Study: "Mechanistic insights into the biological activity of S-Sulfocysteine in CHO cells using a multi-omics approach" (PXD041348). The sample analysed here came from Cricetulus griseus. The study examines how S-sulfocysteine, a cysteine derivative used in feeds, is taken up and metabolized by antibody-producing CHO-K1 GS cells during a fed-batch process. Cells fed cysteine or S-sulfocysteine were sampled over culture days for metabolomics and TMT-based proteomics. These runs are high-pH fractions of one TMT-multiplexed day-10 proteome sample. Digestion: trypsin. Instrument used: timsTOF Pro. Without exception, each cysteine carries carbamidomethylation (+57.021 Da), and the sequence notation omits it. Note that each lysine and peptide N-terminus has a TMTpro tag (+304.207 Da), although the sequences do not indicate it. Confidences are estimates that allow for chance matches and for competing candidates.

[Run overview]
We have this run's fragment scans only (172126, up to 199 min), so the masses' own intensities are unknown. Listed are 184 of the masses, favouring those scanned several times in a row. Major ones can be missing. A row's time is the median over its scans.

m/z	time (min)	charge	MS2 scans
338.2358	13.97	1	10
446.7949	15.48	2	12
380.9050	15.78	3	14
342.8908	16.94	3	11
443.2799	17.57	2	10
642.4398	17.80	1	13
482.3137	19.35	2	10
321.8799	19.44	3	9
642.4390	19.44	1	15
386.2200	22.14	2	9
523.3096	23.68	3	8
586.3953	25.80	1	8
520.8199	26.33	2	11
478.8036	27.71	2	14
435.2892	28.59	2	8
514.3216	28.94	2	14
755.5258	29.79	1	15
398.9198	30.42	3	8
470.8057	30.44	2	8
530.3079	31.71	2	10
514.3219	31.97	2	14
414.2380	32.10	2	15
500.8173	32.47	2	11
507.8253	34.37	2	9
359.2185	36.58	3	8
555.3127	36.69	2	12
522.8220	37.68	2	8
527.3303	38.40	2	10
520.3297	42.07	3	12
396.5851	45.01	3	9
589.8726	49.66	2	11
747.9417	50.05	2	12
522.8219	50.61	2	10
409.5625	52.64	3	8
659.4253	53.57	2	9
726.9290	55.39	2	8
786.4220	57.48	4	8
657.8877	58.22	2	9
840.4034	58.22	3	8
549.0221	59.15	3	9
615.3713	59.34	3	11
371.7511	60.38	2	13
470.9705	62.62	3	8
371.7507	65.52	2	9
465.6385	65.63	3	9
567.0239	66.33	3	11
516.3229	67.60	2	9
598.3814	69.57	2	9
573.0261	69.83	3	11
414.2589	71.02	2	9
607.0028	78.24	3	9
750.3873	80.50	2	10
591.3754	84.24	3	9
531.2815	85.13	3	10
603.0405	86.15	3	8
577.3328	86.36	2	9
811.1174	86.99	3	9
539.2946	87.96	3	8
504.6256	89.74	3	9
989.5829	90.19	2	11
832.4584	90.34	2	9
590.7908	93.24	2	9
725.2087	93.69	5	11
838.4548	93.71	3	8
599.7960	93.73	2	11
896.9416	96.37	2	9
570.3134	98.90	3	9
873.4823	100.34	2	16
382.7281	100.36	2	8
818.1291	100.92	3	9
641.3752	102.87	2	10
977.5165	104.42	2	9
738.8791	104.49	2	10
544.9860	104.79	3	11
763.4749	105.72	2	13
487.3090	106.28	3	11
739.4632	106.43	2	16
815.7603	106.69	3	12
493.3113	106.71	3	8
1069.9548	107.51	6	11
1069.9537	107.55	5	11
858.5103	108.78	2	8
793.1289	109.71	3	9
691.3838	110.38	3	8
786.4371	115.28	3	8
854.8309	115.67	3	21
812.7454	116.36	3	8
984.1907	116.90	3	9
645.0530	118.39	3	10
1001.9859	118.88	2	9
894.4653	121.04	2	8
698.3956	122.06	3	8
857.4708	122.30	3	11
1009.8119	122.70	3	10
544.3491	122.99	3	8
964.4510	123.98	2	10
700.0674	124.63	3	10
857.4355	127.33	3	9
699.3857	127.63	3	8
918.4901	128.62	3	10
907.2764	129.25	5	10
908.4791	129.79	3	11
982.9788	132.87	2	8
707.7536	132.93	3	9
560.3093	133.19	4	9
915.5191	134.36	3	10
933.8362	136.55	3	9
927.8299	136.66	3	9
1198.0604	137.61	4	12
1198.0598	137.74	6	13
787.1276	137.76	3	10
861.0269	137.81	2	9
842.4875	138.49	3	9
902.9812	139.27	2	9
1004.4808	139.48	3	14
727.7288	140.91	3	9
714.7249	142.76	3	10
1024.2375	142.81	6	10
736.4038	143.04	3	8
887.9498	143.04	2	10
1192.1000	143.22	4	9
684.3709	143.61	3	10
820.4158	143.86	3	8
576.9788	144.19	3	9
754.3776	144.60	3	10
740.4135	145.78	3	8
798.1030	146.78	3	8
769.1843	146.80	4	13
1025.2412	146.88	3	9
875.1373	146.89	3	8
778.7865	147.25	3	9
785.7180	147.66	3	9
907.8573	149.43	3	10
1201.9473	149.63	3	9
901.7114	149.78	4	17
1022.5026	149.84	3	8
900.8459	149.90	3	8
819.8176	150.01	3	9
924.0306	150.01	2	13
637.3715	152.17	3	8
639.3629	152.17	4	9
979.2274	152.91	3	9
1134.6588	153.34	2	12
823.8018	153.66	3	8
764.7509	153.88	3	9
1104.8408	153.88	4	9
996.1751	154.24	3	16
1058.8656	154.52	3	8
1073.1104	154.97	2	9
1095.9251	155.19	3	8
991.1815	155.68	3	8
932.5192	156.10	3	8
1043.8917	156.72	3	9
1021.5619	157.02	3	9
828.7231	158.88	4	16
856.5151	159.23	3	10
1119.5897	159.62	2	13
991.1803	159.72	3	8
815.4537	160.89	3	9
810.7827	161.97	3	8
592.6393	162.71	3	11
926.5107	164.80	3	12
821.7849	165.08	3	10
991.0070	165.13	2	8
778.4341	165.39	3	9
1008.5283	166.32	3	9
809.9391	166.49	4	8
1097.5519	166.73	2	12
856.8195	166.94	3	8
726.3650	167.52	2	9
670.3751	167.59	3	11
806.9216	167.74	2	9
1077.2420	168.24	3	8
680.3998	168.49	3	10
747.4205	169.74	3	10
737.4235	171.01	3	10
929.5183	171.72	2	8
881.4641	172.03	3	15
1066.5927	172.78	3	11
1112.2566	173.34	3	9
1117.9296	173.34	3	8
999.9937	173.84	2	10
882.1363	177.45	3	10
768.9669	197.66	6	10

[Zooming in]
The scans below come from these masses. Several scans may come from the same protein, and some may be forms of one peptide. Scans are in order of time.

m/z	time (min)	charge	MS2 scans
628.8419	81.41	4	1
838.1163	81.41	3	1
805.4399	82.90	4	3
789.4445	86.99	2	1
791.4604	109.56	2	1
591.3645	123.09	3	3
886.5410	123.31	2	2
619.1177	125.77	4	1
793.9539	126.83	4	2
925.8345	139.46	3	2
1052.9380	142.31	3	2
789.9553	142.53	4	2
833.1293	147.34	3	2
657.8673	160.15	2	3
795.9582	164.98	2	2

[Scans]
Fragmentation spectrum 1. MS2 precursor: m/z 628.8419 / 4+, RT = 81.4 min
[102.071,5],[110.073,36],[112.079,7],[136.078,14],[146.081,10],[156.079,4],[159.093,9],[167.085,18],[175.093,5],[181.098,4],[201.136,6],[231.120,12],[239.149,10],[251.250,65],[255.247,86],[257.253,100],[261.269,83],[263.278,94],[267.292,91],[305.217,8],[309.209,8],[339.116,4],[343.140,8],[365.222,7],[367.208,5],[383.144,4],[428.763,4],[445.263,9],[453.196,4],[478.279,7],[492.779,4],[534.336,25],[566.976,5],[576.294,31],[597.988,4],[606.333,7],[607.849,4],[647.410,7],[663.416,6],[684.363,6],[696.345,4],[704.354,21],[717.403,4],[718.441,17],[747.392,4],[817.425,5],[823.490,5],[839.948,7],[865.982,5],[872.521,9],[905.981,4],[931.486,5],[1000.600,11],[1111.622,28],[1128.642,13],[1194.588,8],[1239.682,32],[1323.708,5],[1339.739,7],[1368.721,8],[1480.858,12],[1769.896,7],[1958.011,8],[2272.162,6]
Peak assignments: 576.294 y5 | 704.354 y6 | 817.425 y7 | 931.486 y8 | 647.410 b3 | 718.441 b4 | 1111.622 b7 | 1239.682 b8 | 684.363 b9^2 | 839.948 b12-17^2 | 110.073 H immonium | 305.217 whole tag
Peptide: QTIAHQQQQLTNLQMAAQR
Posterior probability: 99%
From: a variant or close relative of Poly(U)-binding-splicing factor PUF60 (Puf60, A0A8C2MFY3)

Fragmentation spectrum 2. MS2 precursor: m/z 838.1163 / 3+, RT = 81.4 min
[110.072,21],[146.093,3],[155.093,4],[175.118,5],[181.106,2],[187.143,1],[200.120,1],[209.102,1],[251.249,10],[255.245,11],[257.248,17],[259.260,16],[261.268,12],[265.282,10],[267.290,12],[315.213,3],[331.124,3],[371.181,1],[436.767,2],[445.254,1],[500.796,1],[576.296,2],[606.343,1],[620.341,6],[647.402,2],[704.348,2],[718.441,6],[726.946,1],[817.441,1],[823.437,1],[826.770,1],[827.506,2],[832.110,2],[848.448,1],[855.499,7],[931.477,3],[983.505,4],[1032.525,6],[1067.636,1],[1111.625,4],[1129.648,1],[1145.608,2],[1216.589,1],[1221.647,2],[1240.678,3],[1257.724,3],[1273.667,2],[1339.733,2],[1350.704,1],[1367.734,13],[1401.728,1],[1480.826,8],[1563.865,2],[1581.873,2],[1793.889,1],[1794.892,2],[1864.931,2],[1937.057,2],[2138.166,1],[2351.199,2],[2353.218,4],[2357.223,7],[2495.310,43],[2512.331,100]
Same neutral mass as scan 1, at another charge and at about the same time. Shared peaks include scan 1's b3, b4, b7, y5, y6, y7 and y8.
Peak assignments: 175.118 y1 | 445.254 y4 | 576.296 y5 | 704.348 y6 | 817.441 y7 | 931.477 y8 | 1032.525 y9 | 1145.608 y10 | 1273.667 y11 | 1401.728 y12 | 1794.892 y15 | 647.402 b3 | 718.441 b4 | 855.499 b5 | 1111.625 b7 | 620.341 b8^2 | 1367.734 b9 | 1480.826 b10 | 1581.873 b11 | 848.448 b12^2 | 1937.057 b14 | 1221.647 b8-18 | 1350.704 b9-17 | 1563.865 b11-18 | 827.506 a5 | 1339.733 a9 | 832.110 precursor-18^3 | 2512.331 precursor | 110.072 H immonium
Peptide: QTIAHQQQQLTNLQMAAQR
Posterior probability: 99%
From: a variant or close relative of Poly(U)-binding-splicing factor PUF60 (Puf60, A0A8C2MFY3)

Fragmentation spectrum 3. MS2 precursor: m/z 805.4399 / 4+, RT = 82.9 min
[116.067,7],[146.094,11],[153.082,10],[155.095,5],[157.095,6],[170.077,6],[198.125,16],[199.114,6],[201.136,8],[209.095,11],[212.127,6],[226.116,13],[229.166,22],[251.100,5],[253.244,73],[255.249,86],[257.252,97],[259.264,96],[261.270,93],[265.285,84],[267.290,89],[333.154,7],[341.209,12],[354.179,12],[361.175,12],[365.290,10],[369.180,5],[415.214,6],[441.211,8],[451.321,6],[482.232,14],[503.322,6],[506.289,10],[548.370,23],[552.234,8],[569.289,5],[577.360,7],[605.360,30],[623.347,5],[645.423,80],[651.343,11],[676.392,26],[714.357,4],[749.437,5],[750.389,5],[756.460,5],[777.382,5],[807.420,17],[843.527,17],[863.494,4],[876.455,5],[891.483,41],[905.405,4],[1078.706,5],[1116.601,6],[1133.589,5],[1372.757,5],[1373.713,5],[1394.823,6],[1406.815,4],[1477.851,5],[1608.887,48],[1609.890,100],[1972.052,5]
Peak assignments: 451.321 y1 | 548.370 y2 | 645.423 y3 | 843.527 y5 | 1406.815 y10 | 506.289 b3 | 605.360 b4 | 676.392 b5 | 891.483 b7 | 1116.601 b9 | 577.360 a4 | 863.494 a7
Peptide: GSGVAQSPQQQPSQQPLPQQPTPPK
Posterior probability: 90%
From: Phosphofurin acidic cluster sorting protein 1 isoform X7 (Pacs1, A0A9J7JDX6)

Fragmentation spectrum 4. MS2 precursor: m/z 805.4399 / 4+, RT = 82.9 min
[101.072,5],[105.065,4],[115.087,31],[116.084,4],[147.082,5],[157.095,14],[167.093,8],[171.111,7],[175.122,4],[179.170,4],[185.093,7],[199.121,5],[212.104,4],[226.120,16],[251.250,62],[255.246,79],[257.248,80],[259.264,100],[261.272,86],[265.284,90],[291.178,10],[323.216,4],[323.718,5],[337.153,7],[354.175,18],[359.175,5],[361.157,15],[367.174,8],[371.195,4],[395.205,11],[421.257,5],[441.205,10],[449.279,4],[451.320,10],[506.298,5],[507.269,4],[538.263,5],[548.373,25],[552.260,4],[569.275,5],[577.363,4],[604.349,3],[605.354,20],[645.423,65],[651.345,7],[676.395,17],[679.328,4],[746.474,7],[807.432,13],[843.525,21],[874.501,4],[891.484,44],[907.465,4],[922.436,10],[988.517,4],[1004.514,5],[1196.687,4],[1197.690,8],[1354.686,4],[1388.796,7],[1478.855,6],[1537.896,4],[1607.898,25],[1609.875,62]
Same precursor as scan 3 and at about the same time. Recurring here: scan 3's b4, b5, b7, y1, y2, y3 and y5.
Peak assignments: 451.320 y1 | 548.373 y2 | 645.423 y3 | 323.216 y3^2 | 746.474 y4 | 843.525 y5 | 1196.687 y8 | 605.354 b4 | 676.395 b5 | 891.484 b7 | 577.363 a4 | 1609.875 precursor^2 | 354.175 internal PQQ | 538.263 internal PSQQP | 651.345 internal PSQQPL | 101.072 Q immonium
Peptide: GSGVAQSPQQQPSQQPLPQQPTPPK
Posterior probability: 90%
From: Phosphofurin acidic cluster sorting protein 1 isoform X7 (Pacs1, A0A9J7JDX6)

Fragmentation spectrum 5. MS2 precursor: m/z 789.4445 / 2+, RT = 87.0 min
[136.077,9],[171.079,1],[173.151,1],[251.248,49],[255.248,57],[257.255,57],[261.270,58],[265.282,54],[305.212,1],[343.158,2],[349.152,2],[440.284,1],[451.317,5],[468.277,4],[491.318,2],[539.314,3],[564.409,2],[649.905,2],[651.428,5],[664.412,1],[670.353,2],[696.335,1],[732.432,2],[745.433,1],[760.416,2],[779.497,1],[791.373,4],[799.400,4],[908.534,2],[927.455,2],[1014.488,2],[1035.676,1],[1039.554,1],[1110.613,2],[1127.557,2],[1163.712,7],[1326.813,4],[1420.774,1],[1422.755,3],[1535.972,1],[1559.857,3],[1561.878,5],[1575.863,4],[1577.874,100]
Peak assignments: 451.317 y1 | 564.409 y2 | 651.428 y3 | 779.497 y4 | 908.534 y5 | 1110.613 y7 | 468.277 b1 | 539.314 b2 | 670.353 b3 | 799.400 b4 | 927.455 b5 | 1014.488 b6 | 1127.557 b7 | 440.284 a1 | 1577.874 precursor | 136.077 Y immonium | 305.212 whole tag
Peptide: YAMEQSIK
Posterior probability: 90%
From: Poly(U)-binding-splicing factor PUF60 (Puf60, A0A8C2MFY3)

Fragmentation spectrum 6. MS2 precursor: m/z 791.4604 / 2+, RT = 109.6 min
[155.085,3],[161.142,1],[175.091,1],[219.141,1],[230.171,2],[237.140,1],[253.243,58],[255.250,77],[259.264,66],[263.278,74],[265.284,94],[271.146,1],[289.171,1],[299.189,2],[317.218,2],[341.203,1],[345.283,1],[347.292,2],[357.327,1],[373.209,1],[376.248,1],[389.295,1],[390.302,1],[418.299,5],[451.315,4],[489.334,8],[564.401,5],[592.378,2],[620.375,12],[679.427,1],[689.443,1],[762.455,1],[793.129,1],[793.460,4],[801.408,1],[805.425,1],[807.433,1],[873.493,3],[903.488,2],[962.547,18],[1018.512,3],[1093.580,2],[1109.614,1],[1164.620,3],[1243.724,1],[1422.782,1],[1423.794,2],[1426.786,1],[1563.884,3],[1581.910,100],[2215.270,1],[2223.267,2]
Peak assignments: 451.315 y1 | 564.401 y2 | 679.427 y3 | 962.547 y6 | 1093.580 y7 | 1164.620 y8 | 418.299 b1 | 489.334 b2 | 620.375 b3 | 903.488 b6 | 1018.512 b7 | 390.302 a1 | 592.378 a3 | 1581.910 precursor
Peptide: LAMPGEDLK
Posterior probability: 80%
Runners-up: another sequence or form, probability 20%
From: Elongation factor Tu (H671_3g10221, A0A061IAR7), if the peptide is right

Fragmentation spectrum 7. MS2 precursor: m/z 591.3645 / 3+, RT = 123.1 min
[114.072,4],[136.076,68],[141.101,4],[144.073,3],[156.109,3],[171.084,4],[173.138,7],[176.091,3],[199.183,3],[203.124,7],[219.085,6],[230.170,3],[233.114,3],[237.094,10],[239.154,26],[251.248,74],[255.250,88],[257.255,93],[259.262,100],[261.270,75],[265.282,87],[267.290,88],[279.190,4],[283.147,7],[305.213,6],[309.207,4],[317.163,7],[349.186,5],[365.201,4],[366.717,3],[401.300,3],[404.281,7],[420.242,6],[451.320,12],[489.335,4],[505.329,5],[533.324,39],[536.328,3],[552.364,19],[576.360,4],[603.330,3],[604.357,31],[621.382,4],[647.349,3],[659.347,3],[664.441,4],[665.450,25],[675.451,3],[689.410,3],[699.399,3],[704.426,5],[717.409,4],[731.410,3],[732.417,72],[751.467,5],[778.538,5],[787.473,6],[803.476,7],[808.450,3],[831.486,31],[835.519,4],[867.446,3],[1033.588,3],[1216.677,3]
Peak assignments: 451.320 y1 | 552.364 y2 | 665.450 y3 | 778.538 y4 | 404.281 b1 | 533.324 b2 | 604.357 b3 | 732.417 b4 | 831.486 b5 | 505.329 a2 | 576.360 a3 | 704.426 a4 | 136.076 Y immonium | 305.213 whole tag
Peptide: VEAQVYILTK
Posterior probability: 99%
From: Elongation factor Tu (H671_3g10221, A0A061IAR7)

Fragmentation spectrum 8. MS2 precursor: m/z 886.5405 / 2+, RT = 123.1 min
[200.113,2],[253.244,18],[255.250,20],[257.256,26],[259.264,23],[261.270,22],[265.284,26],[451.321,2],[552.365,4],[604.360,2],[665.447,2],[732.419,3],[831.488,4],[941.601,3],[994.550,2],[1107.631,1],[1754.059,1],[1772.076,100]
The same neutral mass as scan 7, in a different charge state and at about the same time. Shared peaks include that scan's b3, b4, b5, y1, y2 and y3.
Peak assignments: 451.321 y1 | 552.365 y2 | 665.447 y3 | 941.601 y5 | 604.360 b3 | 732.419 b4 | 831.488 b5 | 994.550 b6 | 1107.631 b7 | 1772.076 precursor
Peptide: VEAQVYILTK
Posterior probability: 90%
From: Elongation factor Tu (H671_3g10221, A0A061IAR7)

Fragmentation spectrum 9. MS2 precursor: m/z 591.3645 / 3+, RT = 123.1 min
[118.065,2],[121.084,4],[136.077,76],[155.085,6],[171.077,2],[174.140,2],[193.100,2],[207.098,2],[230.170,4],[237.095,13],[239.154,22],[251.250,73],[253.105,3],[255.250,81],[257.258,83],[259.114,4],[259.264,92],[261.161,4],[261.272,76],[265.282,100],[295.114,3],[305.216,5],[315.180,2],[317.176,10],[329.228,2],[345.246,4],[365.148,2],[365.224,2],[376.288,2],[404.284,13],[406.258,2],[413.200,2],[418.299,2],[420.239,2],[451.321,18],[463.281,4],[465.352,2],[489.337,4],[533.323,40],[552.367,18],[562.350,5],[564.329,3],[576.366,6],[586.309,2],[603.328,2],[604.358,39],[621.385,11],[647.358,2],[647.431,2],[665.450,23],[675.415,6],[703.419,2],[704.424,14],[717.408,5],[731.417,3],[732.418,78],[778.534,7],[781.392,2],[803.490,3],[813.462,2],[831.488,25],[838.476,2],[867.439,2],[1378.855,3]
The same precursor as scan 7 and at about the same time. Recurring here: scan 7's b2, b3, b4, b5, y1, y2, y3 and y4.
Peak assignments: 451.321 y1 | 552.367 y2 | 665.450 y3 | 778.534 y4 | 404.284 b1 | 533.323 b2 | 604.358 b3 | 732.418 b4 | 831.488 b5 | 647.431 y3-18 | 376.288 a1 | 576.366 a3 | 704.424 a4 | 803.490 a5 | 136.077 Y immonium | 305.216 whole tag
Peptide: VEAQVYILTK
Posterior probability: 99%
From: Elongation factor Tu (H671_3g10221, A0A061IAR7)

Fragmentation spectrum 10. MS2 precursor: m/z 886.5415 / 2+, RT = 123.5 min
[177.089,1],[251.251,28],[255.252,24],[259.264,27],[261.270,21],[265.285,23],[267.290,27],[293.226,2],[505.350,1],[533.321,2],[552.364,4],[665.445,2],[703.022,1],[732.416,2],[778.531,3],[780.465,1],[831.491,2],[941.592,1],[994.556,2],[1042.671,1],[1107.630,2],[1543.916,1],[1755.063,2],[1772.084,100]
The same precursor as scan 8 and at about the same time. Recurring here: scan 8's b4, b5, b7, y2, y3 and y5.
Peak assignments: 552.364 y2 | 665.445 y3 | 778.531 y4 | 941.592 y5 | 533.321 b2 | 732.416 b4 | 831.491 b5 | 1107.630 b7
Peptide: VEAQVYILTK
Posterior probability: 90%
From: Elongation factor Tu (H671_3g10221, A0A061IAR7)

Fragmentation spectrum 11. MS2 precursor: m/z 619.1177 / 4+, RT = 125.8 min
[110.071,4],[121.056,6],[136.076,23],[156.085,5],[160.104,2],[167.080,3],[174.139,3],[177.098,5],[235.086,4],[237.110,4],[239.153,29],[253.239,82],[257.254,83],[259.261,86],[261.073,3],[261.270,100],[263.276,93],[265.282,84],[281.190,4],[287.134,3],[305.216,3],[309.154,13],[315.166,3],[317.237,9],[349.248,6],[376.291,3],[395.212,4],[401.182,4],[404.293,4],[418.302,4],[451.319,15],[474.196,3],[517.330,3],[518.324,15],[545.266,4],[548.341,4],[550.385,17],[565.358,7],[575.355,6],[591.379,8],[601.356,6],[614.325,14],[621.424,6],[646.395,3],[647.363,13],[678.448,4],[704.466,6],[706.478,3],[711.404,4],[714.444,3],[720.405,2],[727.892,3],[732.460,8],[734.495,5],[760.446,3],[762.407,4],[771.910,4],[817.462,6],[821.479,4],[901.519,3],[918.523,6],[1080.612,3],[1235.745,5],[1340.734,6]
Peak assignments: 451.319 y1 | 550.385 y2 | 621.424 y3 | 614.325 b5^2 | 1340.734 b6 | 727.892 b7^2 | 762.407 b8-18^2 | 305.216 whole tag
Peptide: EMDKDLNSVVIAVK
Posterior probability: 90%
From: Phosphofurin acidic cluster sorting protein 1 isoform X7 (Pacs1, A0A9J7JDX6)
Further peaks fit a co-eluting peptide: LGGDLGTYVINK/3 at m/z 620.03, with 565.358 y2 | 647.363 b4 | 678.448 y3 | 760.446 b5 | 918.523 b7

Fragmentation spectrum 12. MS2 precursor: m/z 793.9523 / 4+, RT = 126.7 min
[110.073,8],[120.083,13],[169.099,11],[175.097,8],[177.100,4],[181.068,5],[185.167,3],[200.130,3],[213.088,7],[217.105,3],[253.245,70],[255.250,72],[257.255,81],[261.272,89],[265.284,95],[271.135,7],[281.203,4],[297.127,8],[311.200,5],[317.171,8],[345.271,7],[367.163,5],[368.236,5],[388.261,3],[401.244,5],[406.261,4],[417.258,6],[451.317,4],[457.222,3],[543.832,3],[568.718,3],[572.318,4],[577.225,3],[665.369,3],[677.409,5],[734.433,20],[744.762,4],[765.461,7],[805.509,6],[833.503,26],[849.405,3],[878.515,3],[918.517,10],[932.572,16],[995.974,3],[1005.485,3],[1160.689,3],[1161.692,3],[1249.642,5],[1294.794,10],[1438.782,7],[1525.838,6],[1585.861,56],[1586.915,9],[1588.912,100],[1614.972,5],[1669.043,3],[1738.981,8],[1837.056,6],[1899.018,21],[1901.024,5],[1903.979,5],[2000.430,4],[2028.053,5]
Peak assignments: 451.317 y1 | 406.261 b1 | 677.409 b4 | 734.433 b5 | 833.503 b6 | 932.572 b7 | 1160.689 b9 | 1588.912 b13 | 1738.981 y10-64 | 805.509 a6 | 1161.692 b9 13C
Peptide: TIGTGVVIDIPAM(+15.99)TEEDKNIK
Posterior probability: 90%
From: Elongation factor Tu (H671_3g10221, A0A061IAR7)

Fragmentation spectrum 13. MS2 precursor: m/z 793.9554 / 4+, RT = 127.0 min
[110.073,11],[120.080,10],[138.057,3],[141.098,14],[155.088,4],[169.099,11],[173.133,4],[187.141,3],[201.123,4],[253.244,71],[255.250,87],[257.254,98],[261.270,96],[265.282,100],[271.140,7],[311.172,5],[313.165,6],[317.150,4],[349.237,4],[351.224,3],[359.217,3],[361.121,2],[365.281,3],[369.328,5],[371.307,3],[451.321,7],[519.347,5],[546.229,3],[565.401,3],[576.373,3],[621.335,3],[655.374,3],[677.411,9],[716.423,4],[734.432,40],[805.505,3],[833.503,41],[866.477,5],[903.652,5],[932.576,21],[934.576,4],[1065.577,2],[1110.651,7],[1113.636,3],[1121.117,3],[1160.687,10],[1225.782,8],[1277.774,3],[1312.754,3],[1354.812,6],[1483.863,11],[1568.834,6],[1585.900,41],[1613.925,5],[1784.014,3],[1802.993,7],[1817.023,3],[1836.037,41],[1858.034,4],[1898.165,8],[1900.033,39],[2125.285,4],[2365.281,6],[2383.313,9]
Same precursor as scan 12 and at about the same time. Recurring here: that scan's b4, b5, b6, b7, b9 and y1.
Peak assignments: 451.321 y1 | 1225.782 y5 | 1354.812 y6 | 1483.863 y7 | 866.477 y9^2 | 1802.993 y10 | 1900.033 y11 | 1121.117 y14^2 | 519.347 b2 | 576.373 b3 | 677.411 b4 | 734.432 b5 | 833.503 b6 | 932.576 b7 | 1160.687 b9 | 1836.037 y11-64 | 716.423 b5-18
Peptide: TIGTGVVIDIPAM(+15.99)TEEDKNIK
Posterior probability: 99%
From: Elongation factor Tu (H671_3g10221, A0A061IAR7)

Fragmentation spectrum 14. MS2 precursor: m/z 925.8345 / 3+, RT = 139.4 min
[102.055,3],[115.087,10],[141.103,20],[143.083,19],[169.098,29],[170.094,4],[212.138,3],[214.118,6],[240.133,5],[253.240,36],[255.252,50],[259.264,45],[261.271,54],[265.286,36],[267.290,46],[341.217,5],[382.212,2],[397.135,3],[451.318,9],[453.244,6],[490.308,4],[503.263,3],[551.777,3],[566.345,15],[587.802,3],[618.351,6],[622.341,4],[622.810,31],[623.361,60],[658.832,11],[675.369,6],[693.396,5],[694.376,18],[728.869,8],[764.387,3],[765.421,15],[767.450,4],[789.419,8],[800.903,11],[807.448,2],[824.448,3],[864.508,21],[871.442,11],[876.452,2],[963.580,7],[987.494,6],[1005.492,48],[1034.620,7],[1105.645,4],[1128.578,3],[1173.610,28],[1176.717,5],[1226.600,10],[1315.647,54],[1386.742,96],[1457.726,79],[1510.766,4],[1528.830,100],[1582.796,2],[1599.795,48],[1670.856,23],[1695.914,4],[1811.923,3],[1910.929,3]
Peak assignments: 451.318 y1 | 566.345 y2 | 623.361 y3 | 864.508 y6 | 963.580 y7 | 1034.620 y8 | 1105.645 y9 | 618.351 b3 | 675.369 b4 | 789.419 b6 | 876.452 b7 | 1005.492 b8 | 1315.647 b12 | 1457.726 b14 | 1599.795 b16 | 1670.856 b17 | 987.494 b8-18 | 1226.600 b11-18 | 1510.766 b15-18 | 1582.796 b16-17 | 214.118 internal AAA | 240.133 internal PAA | 341.217 internal AAVV | 453.244 internal PAAAAA | 102.055 E immonium
Peptide: GQQGGGSEPAAAAAAAAAAVVAAGDK
Posterior probability: 99%
From: Poly(U)-binding-splicing factor PUF60 (Puf60, A0A8C2MFY3)

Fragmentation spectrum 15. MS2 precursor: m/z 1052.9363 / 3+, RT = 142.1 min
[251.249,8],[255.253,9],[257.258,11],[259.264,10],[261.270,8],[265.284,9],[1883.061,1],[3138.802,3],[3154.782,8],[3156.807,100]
Peak assignments: 3156.807 precursor
Peptide: TIGTGVVIDIPAMTEEDKNIK
Posterior probability: 60%
Runners-up: another sequence or form, probability 40%
From: Elongation factor Tu (H671_3g10221, A0A061IAR7), if the peptide is right

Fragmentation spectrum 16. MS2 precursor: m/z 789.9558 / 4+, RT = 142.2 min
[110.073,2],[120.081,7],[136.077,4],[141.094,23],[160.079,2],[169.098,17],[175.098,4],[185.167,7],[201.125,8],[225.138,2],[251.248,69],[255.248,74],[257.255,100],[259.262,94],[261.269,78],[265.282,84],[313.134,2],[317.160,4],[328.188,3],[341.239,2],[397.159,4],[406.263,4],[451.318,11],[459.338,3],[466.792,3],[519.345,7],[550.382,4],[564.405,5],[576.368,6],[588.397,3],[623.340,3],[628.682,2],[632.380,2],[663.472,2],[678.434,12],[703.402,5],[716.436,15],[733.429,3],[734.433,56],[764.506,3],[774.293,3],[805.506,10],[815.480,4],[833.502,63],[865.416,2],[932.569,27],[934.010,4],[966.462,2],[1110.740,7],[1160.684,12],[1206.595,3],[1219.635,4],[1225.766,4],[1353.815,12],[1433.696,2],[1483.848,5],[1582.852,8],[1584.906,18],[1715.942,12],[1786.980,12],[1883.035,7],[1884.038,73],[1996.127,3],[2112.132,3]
Relative to scan 12, this peptide measures about 15.99 Da lighter. Shared peaks include that scan's b1, b5, b6, b7, b9 and y1.
Peak assignments: 451.318 y1 | 564.405 y2 | 678.434 y3 | 1110.740 y4 | 1225.766 y5 | 1483.848 y7 | 1584.906 y8 | 1715.942 y9 | 1786.980 y10 | 1884.038 y11 | 628.682 y11^3 | 2112.132 y13 | 406.263 b1 | 519.345 b2 | 576.368 b3 | 734.433 b5 | 833.502 b6 | 932.569 b7 | 1160.684 b9 | 733.429 y7-18^2 | 934.010 y11-17^2 | 716.436 b5-18 | 815.480 b6-18 | 805.506 a6 | 328.188 internal VID
Peptide: TIGTGVVIDIPAMTEEDKNIK
Posterior probability: 99%
From: Elongation factor Tu (H671_3g10221, A0A061IAR7)

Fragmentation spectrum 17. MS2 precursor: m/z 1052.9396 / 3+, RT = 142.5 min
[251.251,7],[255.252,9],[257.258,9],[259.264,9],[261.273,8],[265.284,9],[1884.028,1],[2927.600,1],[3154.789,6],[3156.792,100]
Peak assignments: 1884.028 y11 | 3156.792 precursor
Peptide: TIGTGVVIDIPAMTEEDKNIK
Posterior probability: 60%
Runners-up: another sequence or form, probability 40%
From: Elongation factor Tu (H671_3g10221, A0A061IAR7), if the peptide is right

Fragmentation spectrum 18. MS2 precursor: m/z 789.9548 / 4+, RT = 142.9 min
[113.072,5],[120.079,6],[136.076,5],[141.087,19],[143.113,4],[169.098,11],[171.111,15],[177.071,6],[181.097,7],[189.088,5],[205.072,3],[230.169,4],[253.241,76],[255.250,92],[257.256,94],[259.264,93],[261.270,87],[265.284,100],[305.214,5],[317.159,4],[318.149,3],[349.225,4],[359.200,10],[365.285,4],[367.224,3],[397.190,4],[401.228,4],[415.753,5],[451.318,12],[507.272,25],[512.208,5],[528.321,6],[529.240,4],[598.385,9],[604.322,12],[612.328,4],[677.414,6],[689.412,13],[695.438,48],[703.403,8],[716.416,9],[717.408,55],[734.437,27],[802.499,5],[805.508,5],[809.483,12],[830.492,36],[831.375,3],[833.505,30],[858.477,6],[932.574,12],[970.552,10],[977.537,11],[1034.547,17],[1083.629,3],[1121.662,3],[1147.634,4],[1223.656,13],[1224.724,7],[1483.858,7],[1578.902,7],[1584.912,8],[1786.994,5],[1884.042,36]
Same precursor as scan 16. The peaks in common include scan 16's b5, b6, b7, y1, y7, y8, y10 and y11.
Peak assignments: 451.318 y1 | 1483.858 y7 | 1584.912 y8 | 858.477 y9^2 | 1786.994 y10 | 1884.042 y11 | 677.414 b4 | 734.437 b5 | 833.505 b6 | 932.574 b7 | 805.508 a6 | 1578.902 precursor^2 | 305.214 whole tag
Peptide: TIGTGVVIDIPAMTEEDKNIK
Posterior probability: 90%
From: Elongation factor Tu (H671_3g10221, A0A061IAR7)

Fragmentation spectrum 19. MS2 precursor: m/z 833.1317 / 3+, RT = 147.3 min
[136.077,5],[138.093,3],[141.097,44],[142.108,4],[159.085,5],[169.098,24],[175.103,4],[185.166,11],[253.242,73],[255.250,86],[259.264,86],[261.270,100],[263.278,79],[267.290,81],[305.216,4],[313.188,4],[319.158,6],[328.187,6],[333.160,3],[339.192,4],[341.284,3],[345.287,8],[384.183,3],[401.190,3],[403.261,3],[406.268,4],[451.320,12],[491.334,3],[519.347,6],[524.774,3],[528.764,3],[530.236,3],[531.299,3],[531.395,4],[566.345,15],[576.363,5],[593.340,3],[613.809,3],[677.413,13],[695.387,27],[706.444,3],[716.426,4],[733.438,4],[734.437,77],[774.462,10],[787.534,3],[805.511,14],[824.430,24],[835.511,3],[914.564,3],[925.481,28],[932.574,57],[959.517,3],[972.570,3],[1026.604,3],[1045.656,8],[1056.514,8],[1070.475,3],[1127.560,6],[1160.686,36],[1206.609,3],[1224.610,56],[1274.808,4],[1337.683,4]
Compared with scan 18, this peptide measures about 659.42 Da lighter. Shared peaks include scan 18's b4, b5, b7 and y1. Moved by the same mass, divided by the ion's charge: that scan's y7 to 824.430 (y4 here), y8 to 925.481 (y5 here), y9^2 to 528.764 (y6^2 here), y10 to 1127.560 (y7 here), y11 to 1224.610 (y8 here).
Peak assignments: 451.320 y1 | 566.345 y2 | 695.387 y3 | 824.430 y4 | 925.481 y5 | 1056.514 y6 | 528.764 y6^2 | 1127.560 y7 | 1224.610 y8 | 1337.683 y9 | 406.268 b1 | 519.347 b2 | 576.363 b3 | 677.413 b4 | 734.437 b5 | 932.574 b7 | 1045.656 b8 | 1160.686 b9 | 339.192 y3-18^2 | 1206.609 y8-18 | 716.426 b5-18 | 914.564 b7-18 | 706.444 a5 | 328.187 internal VID | 305.216 whole tag
Peptide: TIGTGVVIDIPAMTEEDK
Posterior probability: 99%
From: Elongation factor Tu (H671_3g10221, A0A061IAR7)

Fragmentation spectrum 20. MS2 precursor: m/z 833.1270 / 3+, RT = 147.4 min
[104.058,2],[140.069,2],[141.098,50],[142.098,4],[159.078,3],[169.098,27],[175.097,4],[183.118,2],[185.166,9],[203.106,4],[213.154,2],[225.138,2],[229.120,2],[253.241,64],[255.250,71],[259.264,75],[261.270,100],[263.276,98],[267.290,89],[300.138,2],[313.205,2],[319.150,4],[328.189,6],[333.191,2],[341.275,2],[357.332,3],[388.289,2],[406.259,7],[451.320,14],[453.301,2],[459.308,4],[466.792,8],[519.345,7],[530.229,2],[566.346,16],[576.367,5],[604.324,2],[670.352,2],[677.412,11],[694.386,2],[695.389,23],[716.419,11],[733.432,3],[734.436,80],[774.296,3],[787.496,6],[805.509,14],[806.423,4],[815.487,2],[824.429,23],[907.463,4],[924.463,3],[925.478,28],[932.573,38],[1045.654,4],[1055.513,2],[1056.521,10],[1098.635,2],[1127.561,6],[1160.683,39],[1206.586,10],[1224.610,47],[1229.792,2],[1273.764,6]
Same precursor as scan 19 and at about the same time. The peaks in common include that scan's y1, y2, y3, y4, y5, y6, y7 and y8.
Peak assignments: 451.320 y1 | 566.346 y2 | 695.389 y3 | 824.429 y4 | 925.478 y5 | 1056.521 y6 | 1127.561 y7 | 1224.610 y8 | 406.259 b1 | 519.345 b2 | 576.367 b3 | 677.412 b4 | 734.436 b5 | 932.573 b7 | 1045.654 b8 | 1160.683 b9 | 1273.764 b10 | 806.423 y4-18 | 907.463 y5-18 | 716.419 b5-18 | 815.487 b6-18 | 300.138 internal PAM | 328.189 internal VID | 530.229 internal PAMTE
Peptide: TIGTGVVIDIPAMTEEDK
Posterior probability: 99%
From: Elongation factor Tu (H671_3g10221, A0A061IAR7)

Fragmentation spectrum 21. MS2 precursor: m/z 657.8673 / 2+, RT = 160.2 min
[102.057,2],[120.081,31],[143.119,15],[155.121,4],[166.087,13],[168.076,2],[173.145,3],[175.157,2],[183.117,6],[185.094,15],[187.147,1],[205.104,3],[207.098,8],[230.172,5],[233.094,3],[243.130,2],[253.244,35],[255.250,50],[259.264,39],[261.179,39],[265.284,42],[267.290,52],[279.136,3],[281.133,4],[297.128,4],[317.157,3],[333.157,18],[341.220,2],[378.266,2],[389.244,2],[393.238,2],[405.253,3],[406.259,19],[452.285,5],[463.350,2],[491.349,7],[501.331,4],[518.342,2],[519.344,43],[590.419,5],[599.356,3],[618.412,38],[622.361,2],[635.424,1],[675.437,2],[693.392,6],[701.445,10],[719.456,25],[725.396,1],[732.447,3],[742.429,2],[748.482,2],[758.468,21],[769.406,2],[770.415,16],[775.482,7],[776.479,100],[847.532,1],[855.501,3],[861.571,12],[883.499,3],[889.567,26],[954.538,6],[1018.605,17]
Peak assignments: 166.087 y1 | 297.128 y2 | 406.259 b1 | 519.344 b2 | 618.412 b3 | 719.456 b4 | 776.479 b5 | 889.567 b6 | 1018.605 b7 | 501.331 b2-18 | 701.445 b4-18 | 758.468 b5-18 | 378.266 a1 | 491.349 a2 | 590.419 a3 | 748.482 a5 | 861.571 a6 | 120.081 F immonium
Peptide: TIVTGIEMF
Posterior probability: 99%
From: Elongation factor Tu (H671_3g10221, A0A061IAR7)

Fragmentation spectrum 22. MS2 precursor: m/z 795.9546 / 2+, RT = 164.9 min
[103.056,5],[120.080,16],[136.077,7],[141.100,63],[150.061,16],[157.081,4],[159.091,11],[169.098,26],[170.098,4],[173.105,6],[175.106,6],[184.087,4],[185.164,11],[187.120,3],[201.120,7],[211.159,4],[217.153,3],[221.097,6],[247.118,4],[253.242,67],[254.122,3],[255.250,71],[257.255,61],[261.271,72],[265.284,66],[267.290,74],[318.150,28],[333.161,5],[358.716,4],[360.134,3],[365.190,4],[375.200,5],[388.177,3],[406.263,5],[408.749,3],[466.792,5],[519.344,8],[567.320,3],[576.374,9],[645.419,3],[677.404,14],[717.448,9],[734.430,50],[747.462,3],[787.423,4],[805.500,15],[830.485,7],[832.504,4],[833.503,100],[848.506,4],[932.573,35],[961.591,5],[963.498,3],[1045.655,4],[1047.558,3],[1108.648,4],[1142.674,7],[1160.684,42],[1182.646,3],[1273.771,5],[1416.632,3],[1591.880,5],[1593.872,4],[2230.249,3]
Relative to scan 20, this peptide measures about 906.46 Da lighter. Shared peaks include that scan's b2, b3, b4, b5, b7, b8, b9 and b10. Shifted by that mass: that scan's y6 to 150.061 (y1 here), y7 to 221.097 (y2 here), y8 to 318.150 (y3 here).
Peak assignments: 150.061 y1 | 221.097 y2 | 318.150 y3 | 406.263 b1 | 519.344 b2 | 576.374 b3 | 677.404 b4 | 734.430 b5 | 833.503 b6 | 932.573 b7 | 1045.655 b8 | 1160.684 b9 | 1273.771 b10 | 1142.674 b9-18
Peptide: TIGTGVVIDIPAM
Posterior probability: 99%
From: Elongation factor Tu (H671_3g10221, A0A061IAR7)

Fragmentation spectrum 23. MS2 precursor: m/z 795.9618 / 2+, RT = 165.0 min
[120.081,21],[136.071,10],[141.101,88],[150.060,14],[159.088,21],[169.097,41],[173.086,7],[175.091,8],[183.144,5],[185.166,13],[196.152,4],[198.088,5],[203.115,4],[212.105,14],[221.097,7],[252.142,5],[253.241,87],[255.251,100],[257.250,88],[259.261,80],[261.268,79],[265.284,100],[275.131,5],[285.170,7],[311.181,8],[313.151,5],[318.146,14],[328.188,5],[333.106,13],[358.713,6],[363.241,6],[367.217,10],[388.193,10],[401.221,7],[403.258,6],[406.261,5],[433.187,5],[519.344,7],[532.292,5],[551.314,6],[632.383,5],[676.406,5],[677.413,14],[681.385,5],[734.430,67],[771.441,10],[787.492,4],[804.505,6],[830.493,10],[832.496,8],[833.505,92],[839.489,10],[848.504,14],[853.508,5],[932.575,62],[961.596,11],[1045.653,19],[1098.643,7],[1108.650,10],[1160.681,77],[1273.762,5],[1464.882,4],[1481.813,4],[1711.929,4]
Same precursor as scan 22 and at about the same time. Recurring here: that scan's b6, b7, b8, b9, b10, y1, y2 and y3.
Peak assignments: 150.060 y1 | 221.097 y2 | 318.146 y3 | 406.261 b1 | 519.344 b2 | 677.413 b4 | 734.430 b5 | 833.505 b6 | 932.575 b7 | 1045.653 b8 | 1160.681 b9 | 1273.762 b10 | 328.188 internal VID
Peptide: TIGTGVVIDIPAM
Posterior probability: 99%
From: Elongation factor Tu (H671_3g10221, A0A061IAR7)

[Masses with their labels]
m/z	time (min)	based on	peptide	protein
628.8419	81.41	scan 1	QTIAHQQQQLTNLQMAAQR	a variant or close relative of Puf60
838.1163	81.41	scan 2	QTIAHQQQQLTNLQMAAQR	a variant or close relative of Puf60
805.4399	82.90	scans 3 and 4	GSGVAQSPQQQPSQQPLPQQPTPPK	Pacs1
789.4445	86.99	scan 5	YAMEQSIK	Puf60
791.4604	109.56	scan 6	LAMPGEDLK (uncertain)	Elongation factor Tu (A0A061IAR7), if the peptide is right
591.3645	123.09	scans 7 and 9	VEAQVYILTK	Elongation factor Tu (A0A061IAR7)
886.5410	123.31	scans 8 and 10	VEAQVYILTK	Elongation factor Tu (A0A061IAR7)
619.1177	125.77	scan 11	EMDKDLNSVVIAVK	Pacs1
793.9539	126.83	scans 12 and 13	TIGTGVVIDIPAM(+15.99)TEEDKNIK	Elongation factor Tu (A0A061IAR7)
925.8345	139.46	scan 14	GQQGGGSEPAAAAAAAAAAVVAAGDK	Puf60
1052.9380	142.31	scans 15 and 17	TIGTGVVIDIPAMTEEDKNIK (uncertain)	Elongation factor Tu (A0A061IAR7), if the peptide is right
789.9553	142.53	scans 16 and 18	TIGTGVVIDIPAMTEEDKNIK	Elongation factor Tu (A0A061IAR7)
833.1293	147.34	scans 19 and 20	TIGTGVVIDIPAMTEEDK	Elongation factor Tu (A0A061IAR7)
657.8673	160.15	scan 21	TIVTGIEMF	Elongation factor Tu (A0A061IAR7)
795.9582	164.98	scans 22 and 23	TIGTGVVIDIPAM	Elongation factor Tu (A0A061IAR7)

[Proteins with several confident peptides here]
- Scans 1, 2, 5 and 14: 3 peptides of Poly(U)-binding-splicing factor PUF60 (Puf60, A0A8C2MFY3) or of its close relatives.
- Scans 3, 4 and 11: 2 peptides of Phosphofurin acidic cluster sorting protein 1 isoform X7 (Pacs1, A0A9J7JDX6). These scans cover residues 22-46 and 130-143 of its 983 residues.
- Scans 7, 8, 9, 10, 12, 13, 16, 18, 19, 20, 21, 22 and 23: 5 peptides of Elongation factor Tu (H671_3g10221, A0A061IAR7). These scans cover residues 307-315, 358-367 and 436-456 of its 458 residues. Scans 6, 15 and 17 may belong here too.